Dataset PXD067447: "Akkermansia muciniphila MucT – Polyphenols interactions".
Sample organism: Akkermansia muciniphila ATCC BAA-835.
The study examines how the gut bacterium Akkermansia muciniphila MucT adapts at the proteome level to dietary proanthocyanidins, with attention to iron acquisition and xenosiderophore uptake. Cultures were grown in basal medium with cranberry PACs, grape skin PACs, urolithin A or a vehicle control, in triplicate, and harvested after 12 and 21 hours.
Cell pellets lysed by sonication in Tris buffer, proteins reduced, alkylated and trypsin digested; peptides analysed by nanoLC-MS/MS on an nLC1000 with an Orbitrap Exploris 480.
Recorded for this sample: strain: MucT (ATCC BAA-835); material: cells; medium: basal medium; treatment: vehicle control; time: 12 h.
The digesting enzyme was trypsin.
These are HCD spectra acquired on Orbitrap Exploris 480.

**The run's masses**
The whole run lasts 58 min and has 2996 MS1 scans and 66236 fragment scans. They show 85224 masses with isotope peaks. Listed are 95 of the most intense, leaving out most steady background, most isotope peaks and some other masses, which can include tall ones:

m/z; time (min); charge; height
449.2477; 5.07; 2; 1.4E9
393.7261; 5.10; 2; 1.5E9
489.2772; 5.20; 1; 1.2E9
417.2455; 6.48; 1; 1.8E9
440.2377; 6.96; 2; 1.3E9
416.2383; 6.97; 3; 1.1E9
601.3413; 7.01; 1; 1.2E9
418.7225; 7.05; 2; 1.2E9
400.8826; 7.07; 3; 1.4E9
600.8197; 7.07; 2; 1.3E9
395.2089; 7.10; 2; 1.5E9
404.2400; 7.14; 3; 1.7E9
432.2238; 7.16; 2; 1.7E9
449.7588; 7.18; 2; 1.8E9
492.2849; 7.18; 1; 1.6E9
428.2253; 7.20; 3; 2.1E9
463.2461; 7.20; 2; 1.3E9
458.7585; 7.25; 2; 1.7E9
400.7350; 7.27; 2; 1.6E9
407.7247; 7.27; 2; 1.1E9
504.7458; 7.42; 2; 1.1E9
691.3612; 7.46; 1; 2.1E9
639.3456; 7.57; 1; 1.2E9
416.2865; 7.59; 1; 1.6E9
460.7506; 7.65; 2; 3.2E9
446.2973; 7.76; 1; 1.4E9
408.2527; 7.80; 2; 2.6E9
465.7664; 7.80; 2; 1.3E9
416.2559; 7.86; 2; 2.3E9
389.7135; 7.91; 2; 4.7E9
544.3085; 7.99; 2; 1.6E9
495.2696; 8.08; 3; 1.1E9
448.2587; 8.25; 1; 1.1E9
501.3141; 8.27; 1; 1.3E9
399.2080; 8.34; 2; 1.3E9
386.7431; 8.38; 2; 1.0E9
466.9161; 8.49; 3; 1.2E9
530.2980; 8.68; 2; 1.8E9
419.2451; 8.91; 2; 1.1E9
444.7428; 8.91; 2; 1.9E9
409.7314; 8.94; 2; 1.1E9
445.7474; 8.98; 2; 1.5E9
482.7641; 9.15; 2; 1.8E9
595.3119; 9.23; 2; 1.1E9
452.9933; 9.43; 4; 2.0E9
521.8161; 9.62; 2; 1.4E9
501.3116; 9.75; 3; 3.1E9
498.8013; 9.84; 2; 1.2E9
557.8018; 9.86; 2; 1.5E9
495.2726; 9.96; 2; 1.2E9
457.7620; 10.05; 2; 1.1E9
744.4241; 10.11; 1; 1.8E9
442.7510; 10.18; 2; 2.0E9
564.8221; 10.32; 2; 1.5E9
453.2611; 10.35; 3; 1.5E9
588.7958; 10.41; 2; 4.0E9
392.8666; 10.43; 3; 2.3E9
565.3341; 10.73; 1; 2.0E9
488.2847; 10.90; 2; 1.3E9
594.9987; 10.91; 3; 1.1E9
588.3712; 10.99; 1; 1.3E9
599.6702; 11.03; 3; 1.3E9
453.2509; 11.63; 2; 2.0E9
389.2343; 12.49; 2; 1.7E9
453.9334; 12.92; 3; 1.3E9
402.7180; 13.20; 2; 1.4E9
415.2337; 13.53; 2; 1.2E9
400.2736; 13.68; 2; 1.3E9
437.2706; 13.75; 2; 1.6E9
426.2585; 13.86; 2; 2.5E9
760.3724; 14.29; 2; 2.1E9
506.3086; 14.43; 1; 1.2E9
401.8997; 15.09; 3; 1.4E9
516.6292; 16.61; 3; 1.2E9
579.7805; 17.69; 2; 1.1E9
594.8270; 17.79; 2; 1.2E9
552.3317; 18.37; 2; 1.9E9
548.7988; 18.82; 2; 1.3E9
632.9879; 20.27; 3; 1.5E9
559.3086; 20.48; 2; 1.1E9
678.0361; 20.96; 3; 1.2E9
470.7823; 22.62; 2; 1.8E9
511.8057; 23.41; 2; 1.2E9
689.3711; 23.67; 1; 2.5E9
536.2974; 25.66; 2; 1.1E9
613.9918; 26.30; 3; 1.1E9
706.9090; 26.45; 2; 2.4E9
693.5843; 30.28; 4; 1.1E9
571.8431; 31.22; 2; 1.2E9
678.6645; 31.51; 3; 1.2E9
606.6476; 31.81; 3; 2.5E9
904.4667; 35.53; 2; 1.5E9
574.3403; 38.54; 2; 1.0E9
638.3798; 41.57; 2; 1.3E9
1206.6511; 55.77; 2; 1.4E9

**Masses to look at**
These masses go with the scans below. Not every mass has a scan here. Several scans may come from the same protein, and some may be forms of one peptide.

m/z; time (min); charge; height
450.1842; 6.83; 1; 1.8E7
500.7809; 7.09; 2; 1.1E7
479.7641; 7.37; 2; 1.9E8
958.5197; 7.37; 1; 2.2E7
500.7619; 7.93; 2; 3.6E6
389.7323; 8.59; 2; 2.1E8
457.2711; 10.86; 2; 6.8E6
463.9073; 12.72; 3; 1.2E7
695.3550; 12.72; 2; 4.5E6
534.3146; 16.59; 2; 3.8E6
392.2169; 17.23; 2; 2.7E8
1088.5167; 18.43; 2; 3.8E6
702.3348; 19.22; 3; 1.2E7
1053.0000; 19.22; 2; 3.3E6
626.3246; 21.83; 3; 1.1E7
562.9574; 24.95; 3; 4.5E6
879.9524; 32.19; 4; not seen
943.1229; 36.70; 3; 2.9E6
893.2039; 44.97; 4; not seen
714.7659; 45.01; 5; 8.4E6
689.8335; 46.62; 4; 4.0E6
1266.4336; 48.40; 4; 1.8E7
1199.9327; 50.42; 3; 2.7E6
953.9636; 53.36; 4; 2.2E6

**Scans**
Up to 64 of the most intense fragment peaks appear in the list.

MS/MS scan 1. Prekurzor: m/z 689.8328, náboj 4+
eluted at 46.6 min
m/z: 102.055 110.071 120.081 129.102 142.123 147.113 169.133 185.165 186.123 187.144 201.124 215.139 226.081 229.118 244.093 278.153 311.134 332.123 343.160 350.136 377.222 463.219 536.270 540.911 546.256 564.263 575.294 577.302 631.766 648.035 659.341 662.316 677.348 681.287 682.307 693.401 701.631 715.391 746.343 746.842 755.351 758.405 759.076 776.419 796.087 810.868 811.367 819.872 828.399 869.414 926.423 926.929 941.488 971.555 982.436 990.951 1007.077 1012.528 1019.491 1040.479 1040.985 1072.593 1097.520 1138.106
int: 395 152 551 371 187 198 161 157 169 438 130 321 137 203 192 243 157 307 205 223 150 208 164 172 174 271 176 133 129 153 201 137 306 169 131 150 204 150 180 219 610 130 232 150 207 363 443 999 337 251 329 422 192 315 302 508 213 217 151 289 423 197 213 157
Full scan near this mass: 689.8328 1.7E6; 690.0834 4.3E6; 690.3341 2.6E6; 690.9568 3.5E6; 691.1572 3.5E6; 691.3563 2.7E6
Interpreted peaks:
y1	147.113
y2	278.153
y3	377.222
y5	577.302
y7	828.399
y8	941.488
y9	1012.528
y10(2+)	575.294
y12(2+)	662.316
y14(2+)	755.351
y15(2+)	819.872
y16(2+)	869.414
y17(2+)	926.423
y18(2+)	990.951
y19(2+)	1040.479
b2	215.139
b5	564.263
b6	677.348
b7	776.419
b9	1019.491
y1-H2O	129.102
y7-NH3	811.367
y13-NH3(2+)	682.307
y14-H2O(2+)	746.343
y14-NH3(2+)	746.842
y15-H2O(2+)	810.868
y18-NH3(2+)	982.436
b5-H2O	546.256
b6-H2O	659.341
b7-H2O	758.405
a2	187.144
a5	536.270
int VE-CO	201.124
int EN-H2O	226.081
int VE	229.118
int EN	244.093
int DSF-H2O	332.123
int VEN	343.160
int DSF	350.136
int DSFL	463.219
imm(E)	102.055
imm(H)	110.071
imm(F)	120.081
y17(2+) iso1	926.929
y19(2+) iso1	1040.985
ID: LTDSFLVENVEEGCAHAIHNAEVMK (0.50); or LTDSFLVENVEEGCAHALHNAEVMK (0.50)
From: SSS sodium solute transporter superfamily (Amuc_0970, B2UQR7)

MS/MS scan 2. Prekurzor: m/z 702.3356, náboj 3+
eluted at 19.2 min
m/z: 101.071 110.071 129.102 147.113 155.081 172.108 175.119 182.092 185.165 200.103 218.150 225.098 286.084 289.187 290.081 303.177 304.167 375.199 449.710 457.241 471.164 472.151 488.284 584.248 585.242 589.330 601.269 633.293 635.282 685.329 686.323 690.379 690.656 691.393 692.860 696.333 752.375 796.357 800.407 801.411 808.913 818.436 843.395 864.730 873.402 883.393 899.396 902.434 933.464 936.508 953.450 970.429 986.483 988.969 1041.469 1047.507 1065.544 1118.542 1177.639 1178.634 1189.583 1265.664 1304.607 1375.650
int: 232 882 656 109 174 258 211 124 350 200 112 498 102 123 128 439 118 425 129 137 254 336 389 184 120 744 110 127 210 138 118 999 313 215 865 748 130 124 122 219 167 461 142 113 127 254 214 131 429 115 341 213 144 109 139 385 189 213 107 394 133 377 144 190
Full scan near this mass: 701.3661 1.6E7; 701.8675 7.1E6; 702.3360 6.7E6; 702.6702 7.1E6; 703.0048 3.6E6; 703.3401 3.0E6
Interpreted peaks:
y1	175.119
y3	375.199
y4	488.284
y5	589.330
y6	690.379
y7	818.436
y8	933.464
y9	1047.507
y10	1118.542
y11	1189.583
y12	1304.607
y13	1375.650
y14(2+)	752.375
y15(2+)	808.913
y18(2+)	953.450
y19(2+)	988.969
b2	200.103
y7-NH3	801.411
y15-NH3(2+)	800.407
b2-H2O	182.092
b3-NH3	286.084
b5-H2O	471.164
b5-NH3	472.151
b6-H2O	584.248
b9-NH3	899.396
b9-H2O(2+)	449.710
b10-NH3	970.429
b11-NH3	1041.469
b13-H2O(2+)	635.282
a1	101.071
a2	172.108
parent-H2O(3+)	696.333
int CAD	290.081
ID: QACADLKADAANDQTTLAER (0.99)
From: SSS sodium solute transporter superfamily (Amuc_0970, B2UQR7)

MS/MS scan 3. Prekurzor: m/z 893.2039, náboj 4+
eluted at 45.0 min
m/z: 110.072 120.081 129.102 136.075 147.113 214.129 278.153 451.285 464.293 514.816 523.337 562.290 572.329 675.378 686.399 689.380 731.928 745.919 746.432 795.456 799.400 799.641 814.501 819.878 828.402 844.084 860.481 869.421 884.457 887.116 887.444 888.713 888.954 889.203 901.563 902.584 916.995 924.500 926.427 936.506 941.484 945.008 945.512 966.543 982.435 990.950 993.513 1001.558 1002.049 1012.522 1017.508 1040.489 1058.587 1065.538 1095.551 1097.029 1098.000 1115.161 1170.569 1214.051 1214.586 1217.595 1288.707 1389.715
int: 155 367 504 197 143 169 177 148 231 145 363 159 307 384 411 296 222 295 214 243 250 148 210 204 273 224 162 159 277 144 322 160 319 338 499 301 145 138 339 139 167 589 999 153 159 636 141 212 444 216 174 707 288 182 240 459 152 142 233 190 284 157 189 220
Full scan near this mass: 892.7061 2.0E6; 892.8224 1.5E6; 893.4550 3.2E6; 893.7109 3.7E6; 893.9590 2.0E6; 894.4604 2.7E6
Interpreted peaks:
y1	147.113
y2	278.153
y7	828.402
y8	941.484
y9	1012.522
y15(2+)	819.878
y17(2+)	926.427
y18(2+)	990.950
y19(2+)	1040.489
y20(2+)	1097.029
y21(2+)	1170.569
b2	214.129
b5	523.337
b6	686.399
b7	814.501
b8(2+)	464.293
b9(2+)	514.816
b10(2+)	572.329
b12(2+)	689.380
b13(2+)	745.919
b14(2+)	795.456
b16(2+)	916.995
b17(2+)	966.543
y1-H2O	129.102
y18-NH3(2+)	982.435
parent-H2O(4+)	888.713
parent-NH3(4+)	888.954
imm(H)	110.072
imm(F)	120.081
imm(Y)	136.075
parent-NH3(4+) iso1	889.203
ID: GRPVIYKLTDSFLVENVEEGCAHAIHNAEVMK (0.50); or GRPVIYKLTDSFLVENVEEGCAHALHNAEVMK (0.50)
From: SSS sodium solute transporter superfamily (Amuc_0970, B2UQR7)

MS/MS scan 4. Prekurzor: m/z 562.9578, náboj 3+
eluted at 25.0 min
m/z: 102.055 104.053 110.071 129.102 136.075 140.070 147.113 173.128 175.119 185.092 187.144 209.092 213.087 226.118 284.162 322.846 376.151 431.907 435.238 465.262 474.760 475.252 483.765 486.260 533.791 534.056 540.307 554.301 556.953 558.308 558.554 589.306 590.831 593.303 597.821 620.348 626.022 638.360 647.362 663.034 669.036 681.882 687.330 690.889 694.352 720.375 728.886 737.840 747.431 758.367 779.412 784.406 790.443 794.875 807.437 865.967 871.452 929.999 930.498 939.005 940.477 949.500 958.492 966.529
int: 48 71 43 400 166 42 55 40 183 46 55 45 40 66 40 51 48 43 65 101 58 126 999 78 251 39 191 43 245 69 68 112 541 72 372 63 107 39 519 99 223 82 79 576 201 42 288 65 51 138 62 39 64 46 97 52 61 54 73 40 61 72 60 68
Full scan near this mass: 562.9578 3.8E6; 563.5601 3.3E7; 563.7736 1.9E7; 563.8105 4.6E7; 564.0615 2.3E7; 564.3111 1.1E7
Interpreted peaks:
y1	175.119
y8(2+)	465.262
y9(2+)	533.791
y10(2+)	597.821
y11(3+)	431.907
y12(2+)	728.886
y12(3+)	486.260
y13(2+)	779.412
y12-NH3(2+)	720.375
b2-H2O	213.087
b3-H2O	376.151
a1	102.055
parent-H2O(3+)	556.953
imm(H)	110.071
imm(Y)	136.075
ID: ETYVQHALREGIDR (0.99)
From: TatD-related deoxyribonuclease (Amuc_0822, B2UQC0)
Likely interfering peptide: SKEGVADALSLTIPTGSGVHRR (4+, m/z 563.56): b7 687.330, b8 758.367, b9 871.452, y9 966.529

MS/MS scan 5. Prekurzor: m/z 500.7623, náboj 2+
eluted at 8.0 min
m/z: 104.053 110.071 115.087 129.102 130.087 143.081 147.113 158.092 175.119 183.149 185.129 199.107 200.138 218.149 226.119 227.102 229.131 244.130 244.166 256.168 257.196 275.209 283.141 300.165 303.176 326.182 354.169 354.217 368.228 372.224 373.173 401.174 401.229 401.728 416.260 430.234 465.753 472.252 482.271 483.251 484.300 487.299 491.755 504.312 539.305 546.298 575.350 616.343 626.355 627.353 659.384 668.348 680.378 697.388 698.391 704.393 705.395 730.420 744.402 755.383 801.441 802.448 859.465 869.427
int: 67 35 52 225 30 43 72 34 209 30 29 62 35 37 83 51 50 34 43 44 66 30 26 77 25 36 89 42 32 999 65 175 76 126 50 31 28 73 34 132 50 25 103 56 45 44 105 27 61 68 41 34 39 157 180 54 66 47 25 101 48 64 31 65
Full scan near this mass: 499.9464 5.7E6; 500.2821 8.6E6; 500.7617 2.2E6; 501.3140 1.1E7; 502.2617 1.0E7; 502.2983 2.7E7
Interpreted peaks:
y1	175.119
y2	303.176
y3	416.260
y4	487.299
y5	616.343
y6	744.402
y1-NH3	158.092
y5-NH3(2+)	300.165
a2	229.131
parent-H2O(2+)	491.755
ID: QQQEAIQR (0.90)
From: Sulfatase-modifying factor enzyme domain-containing protein (Amuc_1078, B2UR19)
Likely interfering peptide: KPLETGAPEASAAKK (3+, m/z 499.95): y1 147.113, y2 275.209, y5 504.312, y6 575.350, b6 626.355, b7 697.388, y7 704.393

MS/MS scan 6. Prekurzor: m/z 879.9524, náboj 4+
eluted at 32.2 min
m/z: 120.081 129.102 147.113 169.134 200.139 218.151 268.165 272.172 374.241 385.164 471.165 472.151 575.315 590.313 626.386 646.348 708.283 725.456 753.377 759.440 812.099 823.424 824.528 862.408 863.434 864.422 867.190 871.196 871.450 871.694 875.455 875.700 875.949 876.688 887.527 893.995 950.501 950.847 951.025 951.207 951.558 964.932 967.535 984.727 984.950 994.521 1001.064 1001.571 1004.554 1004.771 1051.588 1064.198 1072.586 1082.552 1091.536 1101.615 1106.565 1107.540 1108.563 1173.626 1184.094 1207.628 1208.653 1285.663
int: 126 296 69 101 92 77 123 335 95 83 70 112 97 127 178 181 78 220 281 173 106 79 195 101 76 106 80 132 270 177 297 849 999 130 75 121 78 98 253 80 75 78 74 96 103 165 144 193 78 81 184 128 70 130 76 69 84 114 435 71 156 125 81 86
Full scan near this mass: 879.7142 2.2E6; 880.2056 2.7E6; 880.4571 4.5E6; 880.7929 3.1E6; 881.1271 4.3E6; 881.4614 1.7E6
Interpreted peaks:
y1	147.113
y5	575.315
y6	646.348
y7	759.440
y8	887.527
y16(2+)	893.995
y18(2+)	1001.064
y19(2+)	1051.588
y31(3+)	1106.565
y1-H2O	129.102
b5-H2O	471.165
b5-NH3	472.151
parent-H2O(4+)	875.455
parent-NH3(4+)	875.700
imm(F)	120.081
parent-NH3(4+) iso1	875.949
y18(2+) iso1	1001.571
ID: QACADLKADAANDQTTLAERAPFVEKIASLNNK (0.90)
From: SSS sodium solute transporter superfamily (Amuc_0970, B2UQR7)
Likely interfering peptide: VLKDAVVVSSGDDFVNIQYTDGVAK (3+, m/z 880.46): y2 218.151, y4 374.241, y6 590.313, b6 626.386, b7 725.456, y7 753.377, b8 824.528, y9 994.521, y10 1108.563, y11 1207.628, b13 1285.663

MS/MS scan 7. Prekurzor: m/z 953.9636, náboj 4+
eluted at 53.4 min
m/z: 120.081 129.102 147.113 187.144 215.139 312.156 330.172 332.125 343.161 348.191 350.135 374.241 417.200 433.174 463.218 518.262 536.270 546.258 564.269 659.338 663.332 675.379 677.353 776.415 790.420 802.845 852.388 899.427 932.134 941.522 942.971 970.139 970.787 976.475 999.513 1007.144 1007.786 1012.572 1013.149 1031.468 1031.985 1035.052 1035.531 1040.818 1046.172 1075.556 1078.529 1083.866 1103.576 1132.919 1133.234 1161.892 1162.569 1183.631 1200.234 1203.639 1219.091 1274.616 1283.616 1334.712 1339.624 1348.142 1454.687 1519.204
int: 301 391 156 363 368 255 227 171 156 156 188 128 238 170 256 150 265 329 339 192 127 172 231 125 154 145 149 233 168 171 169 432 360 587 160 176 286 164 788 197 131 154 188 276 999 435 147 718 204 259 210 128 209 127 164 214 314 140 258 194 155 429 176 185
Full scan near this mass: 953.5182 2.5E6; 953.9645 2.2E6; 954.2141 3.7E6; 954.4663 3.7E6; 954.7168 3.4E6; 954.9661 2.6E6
Interpreted peaks:
y1	147.113
y3	374.241
y6	675.379
y7	790.420
y9	976.475
y10	1075.556
y11	1203.639
y17(2+)	942.971
y18(2+)	999.513
y20(2+)	1103.576
y23(2+)	1219.091
y24(2+)	1283.616
y25(2+)	1348.142
y26(3+)	932.134
y27(2+)	1454.687
y27(3+)	970.139
y28(2+)	1519.204
y28(3+)	1013.149
y29(3+)	1046.172
y30(3+)	1083.866
y32(3+)	1161.892
y33(3+)	1200.234
b2	215.139
b3	330.172
b4	417.200
b5	564.269
b6	677.353
b7	776.415
y1-H2O	129.102
y24-H2O(2+)	1274.616
y25-NH3(2+)	1339.624
b3-H2O	312.156
b5-H2O	546.258
b6-H2O	659.338
b17-H2O(2+)	899.427
a2	187.144
a5	536.270
int DSF-H2O	332.125
int VEN	343.161
int SFL	348.191
int DSF	350.135
int DSFL	463.218
imm(F)	120.081
ID: LTDSFLVENVEEGCAHAIHNAEVMKVGEDVMANLK (0.99)
From: SSS sodium solute transporter superfamily (Amuc_0970, B2UQR7)

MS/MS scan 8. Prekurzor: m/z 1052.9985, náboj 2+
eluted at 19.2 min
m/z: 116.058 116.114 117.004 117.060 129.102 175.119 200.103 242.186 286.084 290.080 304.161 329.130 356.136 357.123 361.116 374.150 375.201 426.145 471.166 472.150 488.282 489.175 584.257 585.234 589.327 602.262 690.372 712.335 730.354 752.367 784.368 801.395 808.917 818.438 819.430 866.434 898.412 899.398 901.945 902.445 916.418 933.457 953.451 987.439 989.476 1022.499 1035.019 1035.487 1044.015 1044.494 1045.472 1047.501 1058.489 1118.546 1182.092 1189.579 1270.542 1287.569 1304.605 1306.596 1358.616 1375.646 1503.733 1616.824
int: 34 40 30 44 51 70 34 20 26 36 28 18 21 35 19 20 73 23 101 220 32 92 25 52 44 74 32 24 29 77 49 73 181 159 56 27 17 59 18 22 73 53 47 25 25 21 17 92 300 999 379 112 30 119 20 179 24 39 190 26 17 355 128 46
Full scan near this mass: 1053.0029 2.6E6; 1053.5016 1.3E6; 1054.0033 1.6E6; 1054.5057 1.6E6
The same neutral mass as scan 2, in a different charge state and at about the same time. Shared peaks include that scan's y9, y10, y11, y12, y13, y14(2+), y15(2+) and y18(2+).
Interpreted peaks:
y1	175.119
y2	304.161
y3	375.201
y4	488.282
y5	589.327
y6	690.372
y7	818.438
y8	933.457
y9	1047.501
y10	1118.546
y11	1189.579
y12	1304.605
y13	1375.646
y14	1503.733
y14(2+)	752.367
y15	1616.824
y15(2+)	808.917
y16(2+)	866.434
y17(2+)	901.945
y18(2+)	953.451
b2	200.103
b4	374.150
b5	489.175
b6	602.262
b7	730.354
b8	801.395
b9	916.418
b10	987.439
b11	1058.489
b13	1287.569
y13-NH3	1358.616
b3-NH3	286.084
b4-H2O	356.136
b4-NH3	357.123
b5-H2O	471.166
b5-NH3	472.150
b6-H2O	584.257
b6-NH3	585.234
b7-H2O	712.335
b8-NH3	784.368
b9-H2O	898.412
b9-NH3	899.398
b13-NH3	1270.542
parent-NH3(2+)	1044.494
int LK	242.186
int CAD	290.080
int ACAD	361.116
y17(2+) iso1	902.445
ID: QACADLKADAANDQTTLAER (0.99)
From: SSS sodium solute transporter superfamily (Amuc_0970, B2UQR7)

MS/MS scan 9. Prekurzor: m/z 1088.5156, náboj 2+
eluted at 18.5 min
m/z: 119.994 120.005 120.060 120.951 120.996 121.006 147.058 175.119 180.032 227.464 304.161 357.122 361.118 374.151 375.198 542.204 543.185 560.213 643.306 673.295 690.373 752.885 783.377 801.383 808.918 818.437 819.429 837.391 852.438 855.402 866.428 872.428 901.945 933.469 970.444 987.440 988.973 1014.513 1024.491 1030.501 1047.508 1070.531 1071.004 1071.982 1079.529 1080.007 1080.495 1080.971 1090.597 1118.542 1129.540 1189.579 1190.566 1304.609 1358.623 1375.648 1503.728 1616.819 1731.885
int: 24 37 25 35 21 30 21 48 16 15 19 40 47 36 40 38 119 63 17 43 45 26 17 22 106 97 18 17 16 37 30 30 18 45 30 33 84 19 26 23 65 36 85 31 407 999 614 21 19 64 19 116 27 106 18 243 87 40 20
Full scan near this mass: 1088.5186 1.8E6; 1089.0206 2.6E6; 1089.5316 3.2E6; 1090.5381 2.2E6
Relative to scan 2, the neutral mass is about 71.03 Da heavier. Shared peaks include that scan's y7, y8, y9, y10, y11, y12, y13 and y15(2+). Shifted by that mass, divided by the ion's charge: that scan's y18(2+) to 988.973, y19(2+) to 1024.491.
Interpreted peaks:
y1	175.119
y2	304.161
y3	375.198
y6	690.373
y7	818.437
y8	933.469
y9	1047.508
y10	1118.542
y11	1189.579
y12	1304.609
y13	1375.648
y14	1503.728
y15	1616.819
y15(2+)	808.918
y16(2+)	866.428
y17(2+)	901.945
y18(2+)	988.973
y19(2+)	1024.491
b3	374.151
b5	560.213
b6	673.295
b7	801.383
b8	872.428
b9	987.440
b11	1129.540
b3-NH3	357.122
b5-H2O	542.204
b5-NH3	543.185
b7-H2O	783.377
b8-NH3	855.402
b9-NH3	970.444
parent-H2O(2+)	1079.529
parent-NH3(2+)	1080.007
int C[Propionamide]AD	361.118
ID: QAC[Propionamide]ADLKADAANDQTTLAER (0.90)
From: SSS sodium solute transporter superfamily (Amuc_0970, B2UQR7)

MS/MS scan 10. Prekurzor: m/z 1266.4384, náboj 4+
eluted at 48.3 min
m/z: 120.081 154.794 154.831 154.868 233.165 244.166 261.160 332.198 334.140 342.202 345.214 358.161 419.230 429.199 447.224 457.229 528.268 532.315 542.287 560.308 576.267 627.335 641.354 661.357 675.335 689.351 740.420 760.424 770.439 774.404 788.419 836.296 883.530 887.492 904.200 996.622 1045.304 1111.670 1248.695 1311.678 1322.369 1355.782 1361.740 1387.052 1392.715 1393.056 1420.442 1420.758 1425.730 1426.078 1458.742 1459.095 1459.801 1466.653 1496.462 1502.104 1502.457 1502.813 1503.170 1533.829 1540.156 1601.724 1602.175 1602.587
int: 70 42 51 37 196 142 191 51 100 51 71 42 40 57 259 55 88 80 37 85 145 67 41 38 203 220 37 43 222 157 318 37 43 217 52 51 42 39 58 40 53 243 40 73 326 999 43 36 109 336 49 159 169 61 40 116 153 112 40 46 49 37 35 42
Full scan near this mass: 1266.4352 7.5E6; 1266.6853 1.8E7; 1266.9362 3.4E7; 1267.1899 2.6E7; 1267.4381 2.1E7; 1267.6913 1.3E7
Interpreted peaks: no ion series assigned
ID: no reliable match

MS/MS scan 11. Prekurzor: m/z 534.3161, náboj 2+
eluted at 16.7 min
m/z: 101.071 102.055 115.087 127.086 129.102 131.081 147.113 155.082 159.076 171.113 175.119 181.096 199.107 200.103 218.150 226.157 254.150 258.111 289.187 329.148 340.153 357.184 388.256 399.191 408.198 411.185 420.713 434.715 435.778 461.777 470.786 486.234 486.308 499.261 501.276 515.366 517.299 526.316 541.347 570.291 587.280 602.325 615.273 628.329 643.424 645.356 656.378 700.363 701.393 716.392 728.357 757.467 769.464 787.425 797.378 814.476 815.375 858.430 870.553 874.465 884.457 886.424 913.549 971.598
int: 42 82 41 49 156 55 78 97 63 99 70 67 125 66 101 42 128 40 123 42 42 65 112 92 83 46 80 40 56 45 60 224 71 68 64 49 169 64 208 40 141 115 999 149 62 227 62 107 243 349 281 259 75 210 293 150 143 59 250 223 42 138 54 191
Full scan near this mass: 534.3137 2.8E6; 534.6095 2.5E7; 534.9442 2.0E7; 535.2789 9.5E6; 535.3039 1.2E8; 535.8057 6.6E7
Interpreted peaks:
y1	175.119
y4	501.276
y5	602.325
y6	701.393
y7	814.476
y8	913.549
b2	155.082
b3	254.150
a2	127.086
a3	226.157
imm(Q)	101.071
ID: GPVIVTPTQR (0.90)
From: Sulfatase-modifying factor enzyme domain-containing protein (Amuc_1078, B2UR19)
Likely interfering peptide: PTINQLVRK (2+, m/z 534.83): y1 147.113, b2 199.107, y4 515.366, y5 643.424, y6 757.467, y7 870.553, y8 971.598

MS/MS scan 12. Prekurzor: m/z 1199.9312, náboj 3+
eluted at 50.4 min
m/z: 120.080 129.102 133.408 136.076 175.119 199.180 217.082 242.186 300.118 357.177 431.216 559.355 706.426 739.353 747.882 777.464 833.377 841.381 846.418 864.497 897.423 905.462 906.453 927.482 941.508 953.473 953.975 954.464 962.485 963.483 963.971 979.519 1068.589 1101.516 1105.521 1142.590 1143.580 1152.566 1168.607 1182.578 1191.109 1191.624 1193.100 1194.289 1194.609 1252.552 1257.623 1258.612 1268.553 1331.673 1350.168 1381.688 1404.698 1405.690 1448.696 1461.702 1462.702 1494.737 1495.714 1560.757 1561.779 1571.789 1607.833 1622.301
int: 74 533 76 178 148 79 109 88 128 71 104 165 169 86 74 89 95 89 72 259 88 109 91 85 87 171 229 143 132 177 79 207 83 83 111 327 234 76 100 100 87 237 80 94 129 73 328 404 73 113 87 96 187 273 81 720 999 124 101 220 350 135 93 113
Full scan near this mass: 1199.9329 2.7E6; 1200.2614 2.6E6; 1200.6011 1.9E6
Interpreted peaks:
y1	175.119
y5	559.355
y6	706.426
y7	777.464
y8	864.497
y9	979.519
y10	1142.590
y11	1257.623
y12	1404.698
y13	1461.702
y14	1560.757
b11	1168.607
b12	1331.673
b13	1494.737
y9-NH3	962.485
b13-NH3(2+)	739.353
b15-NH3(2+)	846.418
b17-H2O(2+)	953.975
b17-NH3(2+)	954.464
a2	199.180
int LTDT	431.216
imm(F)	120.080
imm(Y)	136.076
y12 iso1	1405.690
y13 iso1	1462.702
ID: IIKPAVDNSDN[Deamidated]YYLTDTLVGFDYDSAFGTLIR (0.45); or IIKPAVDN[Deamidated]SDNYYLTDTLVGFDYDSAFGTLIR (0.35)
From: SSS sodium solute transporter superfamily (Amuc_0970, B2UQR7), if the peptide is right

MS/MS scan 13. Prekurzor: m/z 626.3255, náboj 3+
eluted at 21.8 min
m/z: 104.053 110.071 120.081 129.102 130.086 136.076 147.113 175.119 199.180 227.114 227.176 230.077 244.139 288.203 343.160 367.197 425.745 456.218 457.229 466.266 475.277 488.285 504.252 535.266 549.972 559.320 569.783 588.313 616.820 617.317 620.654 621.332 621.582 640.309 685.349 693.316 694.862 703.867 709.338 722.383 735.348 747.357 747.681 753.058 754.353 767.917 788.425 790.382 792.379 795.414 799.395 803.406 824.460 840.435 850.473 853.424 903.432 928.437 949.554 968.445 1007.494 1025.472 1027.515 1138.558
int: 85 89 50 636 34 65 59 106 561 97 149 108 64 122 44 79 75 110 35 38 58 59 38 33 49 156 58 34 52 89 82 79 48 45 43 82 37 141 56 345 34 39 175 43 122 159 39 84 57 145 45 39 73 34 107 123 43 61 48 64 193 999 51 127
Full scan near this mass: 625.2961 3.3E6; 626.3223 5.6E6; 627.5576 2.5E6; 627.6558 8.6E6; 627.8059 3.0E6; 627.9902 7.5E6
Interpreted peaks:
y1	175.119
y2	288.203
y4	488.285
y5	559.320
y6	722.383
y7	850.473
y7(2+)	425.745
y8	949.554
y8(2+)	475.277
y12(2+)	703.867
y13(2+)	767.917
y14(2+)	824.460
y14(3+)	549.972
y15(3+)	588.313
b2	230.077
b3	343.160
b7	799.395
b8	928.437
b9	1027.515
y8-H2O(2+)	466.266
y12-H2O(2+)	694.862
b10-NH3(2+)	569.783
parent-NH3(3+)	620.654
imm(Y)	136.076
ID: NDLKEQAEVKYAAEIR (0.90)
From: SSS sodium solute transporter superfamily (Amuc_0970, B2UQR7)
Likely interfering peptide: SRPDYLAMAAR (2+, m/z 625.82): b2 244.139, b4 456.218, y7 795.414, b7 803.406, y9 1007.494

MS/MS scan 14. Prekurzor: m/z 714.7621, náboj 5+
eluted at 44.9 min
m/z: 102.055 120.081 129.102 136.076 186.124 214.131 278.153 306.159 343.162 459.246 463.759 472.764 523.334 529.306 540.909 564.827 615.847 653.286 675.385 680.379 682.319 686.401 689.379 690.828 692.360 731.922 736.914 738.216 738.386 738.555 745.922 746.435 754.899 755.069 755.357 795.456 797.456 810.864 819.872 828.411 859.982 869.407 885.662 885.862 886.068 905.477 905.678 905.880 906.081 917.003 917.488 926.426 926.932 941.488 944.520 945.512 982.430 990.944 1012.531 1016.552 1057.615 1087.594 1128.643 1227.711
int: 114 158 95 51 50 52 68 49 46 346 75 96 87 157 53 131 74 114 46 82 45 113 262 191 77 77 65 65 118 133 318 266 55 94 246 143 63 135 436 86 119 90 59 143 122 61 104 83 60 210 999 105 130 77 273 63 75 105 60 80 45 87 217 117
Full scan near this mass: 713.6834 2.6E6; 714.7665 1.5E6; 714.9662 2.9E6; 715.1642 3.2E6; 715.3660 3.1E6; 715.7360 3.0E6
Interpreted peaks:
y2	278.153
y7	828.411
y8	941.488
y9	1012.531
y13(2+)	690.828
y14(2+)	755.357
y15(2+)	819.872
y16(2+)	869.407
y17(2+)	926.426
y18(2+)	990.944
b2	214.131
b5	523.334
b6	686.401
b11(2+)	615.847
b12(2+)	689.379
b13(2+)	745.922
b14(2+)	795.456
b15(2+)	859.982
b16(2+)	917.003
y1-H2O	129.102
y13-NH3(2+)	682.319
y15-H2O(2+)	810.864
y18-NH3(2+)	982.430
b7-NH3	797.456
b12-H2O(2+)	680.379
b13-H2O(2+)	736.914
int VEN	343.162
int HAIH	459.246
imm(E)	102.055
imm(F)	120.081
imm(Y)	136.076
y17(2+) iso1	926.932
ID: GRPVIYKLTDSFLVENVEEGCAHAIHNAEVMK (0.50); or GRPVIYKLTDSFLVENVEEGCAHALHNAEVMK (0.50)
From: SSS sodium solute transporter superfamily (Amuc_0970, B2UQR7)
Likely interfering peptide: TRLPLDTFIAVPQEAFGLR (3+, m/z 715.40): y8 917.488, b8 944.520, y9 1016.552, y10 1087.594, b10 1128.643, b11 1227.711

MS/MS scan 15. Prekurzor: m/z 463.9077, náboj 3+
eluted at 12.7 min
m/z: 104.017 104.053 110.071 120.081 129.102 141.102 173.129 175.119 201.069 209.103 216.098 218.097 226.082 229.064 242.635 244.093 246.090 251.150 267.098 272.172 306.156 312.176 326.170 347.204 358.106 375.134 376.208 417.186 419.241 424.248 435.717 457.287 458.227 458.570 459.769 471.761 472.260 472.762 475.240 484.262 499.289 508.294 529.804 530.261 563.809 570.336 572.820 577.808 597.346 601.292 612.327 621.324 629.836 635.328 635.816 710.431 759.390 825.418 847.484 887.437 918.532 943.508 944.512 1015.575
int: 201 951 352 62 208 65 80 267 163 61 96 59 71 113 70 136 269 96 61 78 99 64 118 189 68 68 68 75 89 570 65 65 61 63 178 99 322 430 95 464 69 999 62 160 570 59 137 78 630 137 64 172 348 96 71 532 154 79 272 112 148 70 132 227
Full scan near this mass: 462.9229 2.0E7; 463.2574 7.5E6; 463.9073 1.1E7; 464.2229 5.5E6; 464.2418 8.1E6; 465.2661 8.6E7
Interpreted peaks:
y1	175.119
y3	347.204
y4	484.262
y4(2+)	242.635
y5	597.346
y6	710.431
y7	847.484
y7(2+)	424.248
y8	918.532
y8(2+)	459.769
y9	1015.575
y9(2+)	508.294
y10(2+)	572.820
y11(2+)	629.836
b2	246.090
b3	375.134
y9-H2O(2+)	499.289
y10-H2O(2+)	563.809
y11-NH3(2+)	621.324
b2-NH3	229.064
b3-NH3	358.106
a2	218.097
parent-NH3(3+)	458.227
int AH	209.103
int NE-CO	216.098
int NE-H2O	226.082
int NE	244.093
int HL	251.150
int PAH	306.156
int PAHL	419.241
imm(M)	104.053
imm(H)	110.071
ID: MNEPAHLIHTAR (0.99)
From: TatD-related deoxyribonuclease (Amuc_0822, B2UQC0)

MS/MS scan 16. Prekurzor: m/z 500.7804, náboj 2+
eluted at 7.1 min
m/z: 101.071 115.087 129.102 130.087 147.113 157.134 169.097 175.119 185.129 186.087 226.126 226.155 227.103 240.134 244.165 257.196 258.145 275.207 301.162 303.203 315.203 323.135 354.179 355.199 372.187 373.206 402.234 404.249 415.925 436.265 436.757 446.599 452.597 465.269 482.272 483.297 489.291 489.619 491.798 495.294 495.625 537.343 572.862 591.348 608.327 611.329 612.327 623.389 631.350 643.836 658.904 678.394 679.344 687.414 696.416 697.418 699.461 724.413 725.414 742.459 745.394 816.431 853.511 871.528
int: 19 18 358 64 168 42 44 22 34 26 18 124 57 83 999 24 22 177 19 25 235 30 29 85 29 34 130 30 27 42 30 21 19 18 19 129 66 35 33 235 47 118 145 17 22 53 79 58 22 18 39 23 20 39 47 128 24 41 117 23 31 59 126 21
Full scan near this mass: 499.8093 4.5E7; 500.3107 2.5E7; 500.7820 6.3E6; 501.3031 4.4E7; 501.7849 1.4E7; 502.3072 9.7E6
Interpreted peaks:
y1	147.113
y2	244.165
y6	631.350
y7	745.394
y8	816.431
b2	185.129
y1-H2O	129.102
y1-NH3	130.087
y2-H2O	226.155
a2	157.134
int SGR	301.162
ID: ALANSSGRPK (0.85)
From: Sulfatase-modifying factor enzyme domain-containing protein (Amuc_1078, B2UR19)

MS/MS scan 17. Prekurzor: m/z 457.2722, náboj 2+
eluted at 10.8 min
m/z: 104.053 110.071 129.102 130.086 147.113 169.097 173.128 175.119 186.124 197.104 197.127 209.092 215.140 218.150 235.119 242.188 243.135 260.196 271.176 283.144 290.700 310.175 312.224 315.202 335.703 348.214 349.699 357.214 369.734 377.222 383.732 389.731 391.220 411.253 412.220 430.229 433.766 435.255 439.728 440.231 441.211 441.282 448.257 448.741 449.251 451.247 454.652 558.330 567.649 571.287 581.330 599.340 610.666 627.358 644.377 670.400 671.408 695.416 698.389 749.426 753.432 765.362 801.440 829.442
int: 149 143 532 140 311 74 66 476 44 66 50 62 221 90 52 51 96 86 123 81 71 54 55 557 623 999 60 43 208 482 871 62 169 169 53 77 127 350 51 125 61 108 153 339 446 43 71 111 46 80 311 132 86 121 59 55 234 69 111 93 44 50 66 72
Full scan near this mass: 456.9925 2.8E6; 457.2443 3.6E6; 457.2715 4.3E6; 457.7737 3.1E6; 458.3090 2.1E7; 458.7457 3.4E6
Interpreted peaks:
y1	147.113
y2	218.150
y3	315.202
y4	430.229
y5	558.330
y6	671.408
b2	243.135
b5	599.340
y1-H2O	129.102
y1-NH3	130.086
y4-H2O	412.220
b5-H2O	581.330
b7-H2O	749.426
a2	215.140
int LKD	357.214
ID: ELLKDPAK (0.99)
From: Sulfatase-modifying factor enzyme domain-containing protein (Amuc_1078, B2UR19)

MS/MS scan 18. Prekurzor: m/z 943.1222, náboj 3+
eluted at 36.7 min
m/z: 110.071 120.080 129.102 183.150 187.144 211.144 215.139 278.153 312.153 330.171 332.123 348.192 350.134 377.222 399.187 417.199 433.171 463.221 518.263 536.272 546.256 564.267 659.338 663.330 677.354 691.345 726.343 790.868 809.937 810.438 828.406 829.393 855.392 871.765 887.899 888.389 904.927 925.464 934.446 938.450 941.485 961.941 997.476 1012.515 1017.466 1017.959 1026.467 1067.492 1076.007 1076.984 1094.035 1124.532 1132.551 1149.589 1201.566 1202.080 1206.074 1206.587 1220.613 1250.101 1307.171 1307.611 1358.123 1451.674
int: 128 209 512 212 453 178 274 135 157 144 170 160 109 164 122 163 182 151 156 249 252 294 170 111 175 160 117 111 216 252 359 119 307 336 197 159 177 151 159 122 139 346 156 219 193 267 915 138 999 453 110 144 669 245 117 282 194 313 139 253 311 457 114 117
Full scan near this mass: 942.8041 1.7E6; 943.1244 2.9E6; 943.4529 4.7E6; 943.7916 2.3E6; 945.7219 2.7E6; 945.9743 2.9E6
Interpreted peaks:
y2	278.153
y3	377.222
y6	691.345
y7	828.406
y8	941.485
y9	1012.515
y10	1149.589
y11	1220.613
y13	1451.674
y13(2+)	726.343
y14(2+)	790.868
y15(2+)	855.392
y16(2+)	904.927
y17(2+)	961.941
y18(2+)	1026.467
y19(2+)	1076.007
y20(2+)	1132.551
y21(2+)	1206.074
b2	215.139
b3	330.171
b4	417.199
b5	564.267
b6	677.354
y1-H2O	129.102
y18-H2O(2+)	1017.466
y18-NH3(2+)	1017.959
y19-NH3(2+)	1067.492
b3-H2O	312.153
b4-H2O	399.187
b5-H2O	546.256
b6-H2O	659.338
a2	187.144
a5	536.272
int DSF-H2O	332.123
int SFL	348.192
int DSF	350.134
int DSFL	463.221
imm(H)	110.071
imm(F)	120.080
ID: LTDSFLVENVEEGC[Propionamide]AHAIHNAEVMK (0.35); or LTDSFLVENVEEGC[Propionamide]AHALHNAEVMK (0.35)
From: SSS sodium solute transporter superfamily (Amuc_0970, B2UQR7), if the peptide is right

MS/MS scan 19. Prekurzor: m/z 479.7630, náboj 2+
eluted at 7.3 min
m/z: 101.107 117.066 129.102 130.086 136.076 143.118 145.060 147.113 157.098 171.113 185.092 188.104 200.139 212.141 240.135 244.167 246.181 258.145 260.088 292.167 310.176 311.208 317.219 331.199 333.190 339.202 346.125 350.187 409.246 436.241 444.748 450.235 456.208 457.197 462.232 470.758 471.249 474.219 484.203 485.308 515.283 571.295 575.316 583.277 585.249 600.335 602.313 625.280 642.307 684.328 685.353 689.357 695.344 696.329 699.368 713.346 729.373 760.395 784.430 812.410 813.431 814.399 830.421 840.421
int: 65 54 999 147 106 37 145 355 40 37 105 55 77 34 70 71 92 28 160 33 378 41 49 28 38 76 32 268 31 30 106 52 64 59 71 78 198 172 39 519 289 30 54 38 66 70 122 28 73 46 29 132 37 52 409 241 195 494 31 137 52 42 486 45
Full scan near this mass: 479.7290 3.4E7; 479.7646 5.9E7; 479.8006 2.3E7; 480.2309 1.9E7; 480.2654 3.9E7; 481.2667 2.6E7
Interpreted peaks:
y1	147.113
y2	246.181
y3	317.219
y5	485.308
y6	600.335
y7	729.373
y8	830.421
b4	474.219
b6	642.307
b7	713.346
b8	812.410
y1-H2O	129.102
y1-NH3	130.086
b2-H2O	212.141
b4-H2O	456.208
b4-NH3	457.197
b6-NH3	625.280
a1	101.107
a3	331.199
a7	685.353
parent-H2O(2+)	470.758
parent-NH3(2+)	471.249
int PAA	240.135
int PAAV	339.202
int TED	346.125
ID: KTEDPAAVK (0.99)
From: SSS sodium solute transporter superfamily (Amuc_0970, B2UQR7)
Likely interfering peptide: SGDPSPSSPK (2+, m/z 479.73): b2 145.060, y2 244.167, b3 260.088, y5 515.283, y6 602.313, y7 699.368, y8 814.399

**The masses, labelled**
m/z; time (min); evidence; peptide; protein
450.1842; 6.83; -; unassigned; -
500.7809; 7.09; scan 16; ALANSSGRPK; Sulfatase-modifying factor enzyme domain-containing protein (B2UR19)
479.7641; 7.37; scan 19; KTEDPAAVK; SSS sodium solute transporter superfamily (B2UQR7)
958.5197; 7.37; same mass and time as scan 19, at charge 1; KTEDPAAVK; SSS sodium solute transporter superfamily (B2UQR7)
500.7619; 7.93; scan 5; QQQEAIQR; Sulfatase-modifying factor enzyme domain-containing protein (B2UR19)
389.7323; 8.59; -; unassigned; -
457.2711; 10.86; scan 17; ELLKDPAK; Sulfatase-modifying factor enzyme domain-containing protein (B2UR19)
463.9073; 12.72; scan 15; MNEPAHLIHTAR; TatD-related deoxyribonuclease (B2UQC0)
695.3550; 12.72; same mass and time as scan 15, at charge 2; MNEPAHLIHTAR; TatD-related deoxyribonuclease (B2UQC0)
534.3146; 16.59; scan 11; GPVIVTPTQR; Sulfatase-modifying factor enzyme domain-containing protein (B2UR19)
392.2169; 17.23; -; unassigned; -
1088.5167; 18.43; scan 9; QAC[Propionamide]ADLKADAANDQTTLAER; SSS sodium solute transporter superfamily (B2UQR7)
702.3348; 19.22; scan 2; QACADLKADAANDQTTLAER; SSS sodium solute transporter superfamily (B2UQR7)
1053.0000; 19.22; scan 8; QACADLKADAANDQTTLAER; SSS sodium solute transporter superfamily (B2UQR7)
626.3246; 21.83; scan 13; NDLKEQAEVKYAAEIR; SSS sodium solute transporter superfamily (B2UQR7)
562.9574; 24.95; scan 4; ETYVQHALREGIDR; TatD-related deoxyribonuclease (B2UQC0)
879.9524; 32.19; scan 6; QACADLKADAANDQTTLAERAPFVEKIASLNNK; SSS sodium solute transporter superfamily (B2UQR7)
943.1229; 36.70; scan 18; LTDSFLVENVEEGC[Propionamide]AHAIHNAEVMK (only a guess); SSS sodium solute transporter superfamily (B2UQR7), if the peptide is right
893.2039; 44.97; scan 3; GRPVIYKLTDSFLVENVEEGCAHAIHNAEVMK (I or L uncertain); SSS sodium solute transporter superfamily (B2UQR7)
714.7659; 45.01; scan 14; GRPVIYKLTDSFLVENVEEGCAHAIHNAEVMK (I or L uncertain); SSS sodium solute transporter superfamily (B2UQR7)
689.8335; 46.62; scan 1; LTDSFLVENVEEGCAHAIHNAEVMK (I or L uncertain); SSS sodium solute transporter superfamily (B2UQR7)
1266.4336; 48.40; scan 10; unassigned; -
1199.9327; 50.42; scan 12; IIKPAVDNSDN[Deamidated]YYLTDTLVGFDYDSAFGTLIR (only a guess); SSS sodium solute transporter superfamily (B2UQR7), if the peptide is right
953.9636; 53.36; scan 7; LTDSFLVENVEEGCAHAIHNAEVMKVGEDVMANLK; SSS sodium solute transporter superfamily (B2UQR7)

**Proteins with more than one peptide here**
- Scans 1, 2, 3, 6, 7, 8, 9, 13, 14 and 19: 7 peptides of SSS sodium solute transporter superfamily (Amuc_0970, B2UQR7). These scans cover residues 431-530 of its 765 residues. Scans 12 and 18 may belong here too.
- Scans 4 and 15: 2 peptides of TatD-related deoxyribonuclease (Amuc_0822, B2UQC0). These scans cover residues 20-33 and 230-241 of its 271 residues.
- Scans 5, 11, 16 and 17: 4 peptides of Sulfatase-modifying factor enzyme domain-containing protein (Amuc_1078, B2UR19). These scans cover residues 50-69 and 319-334 of its 341 residues.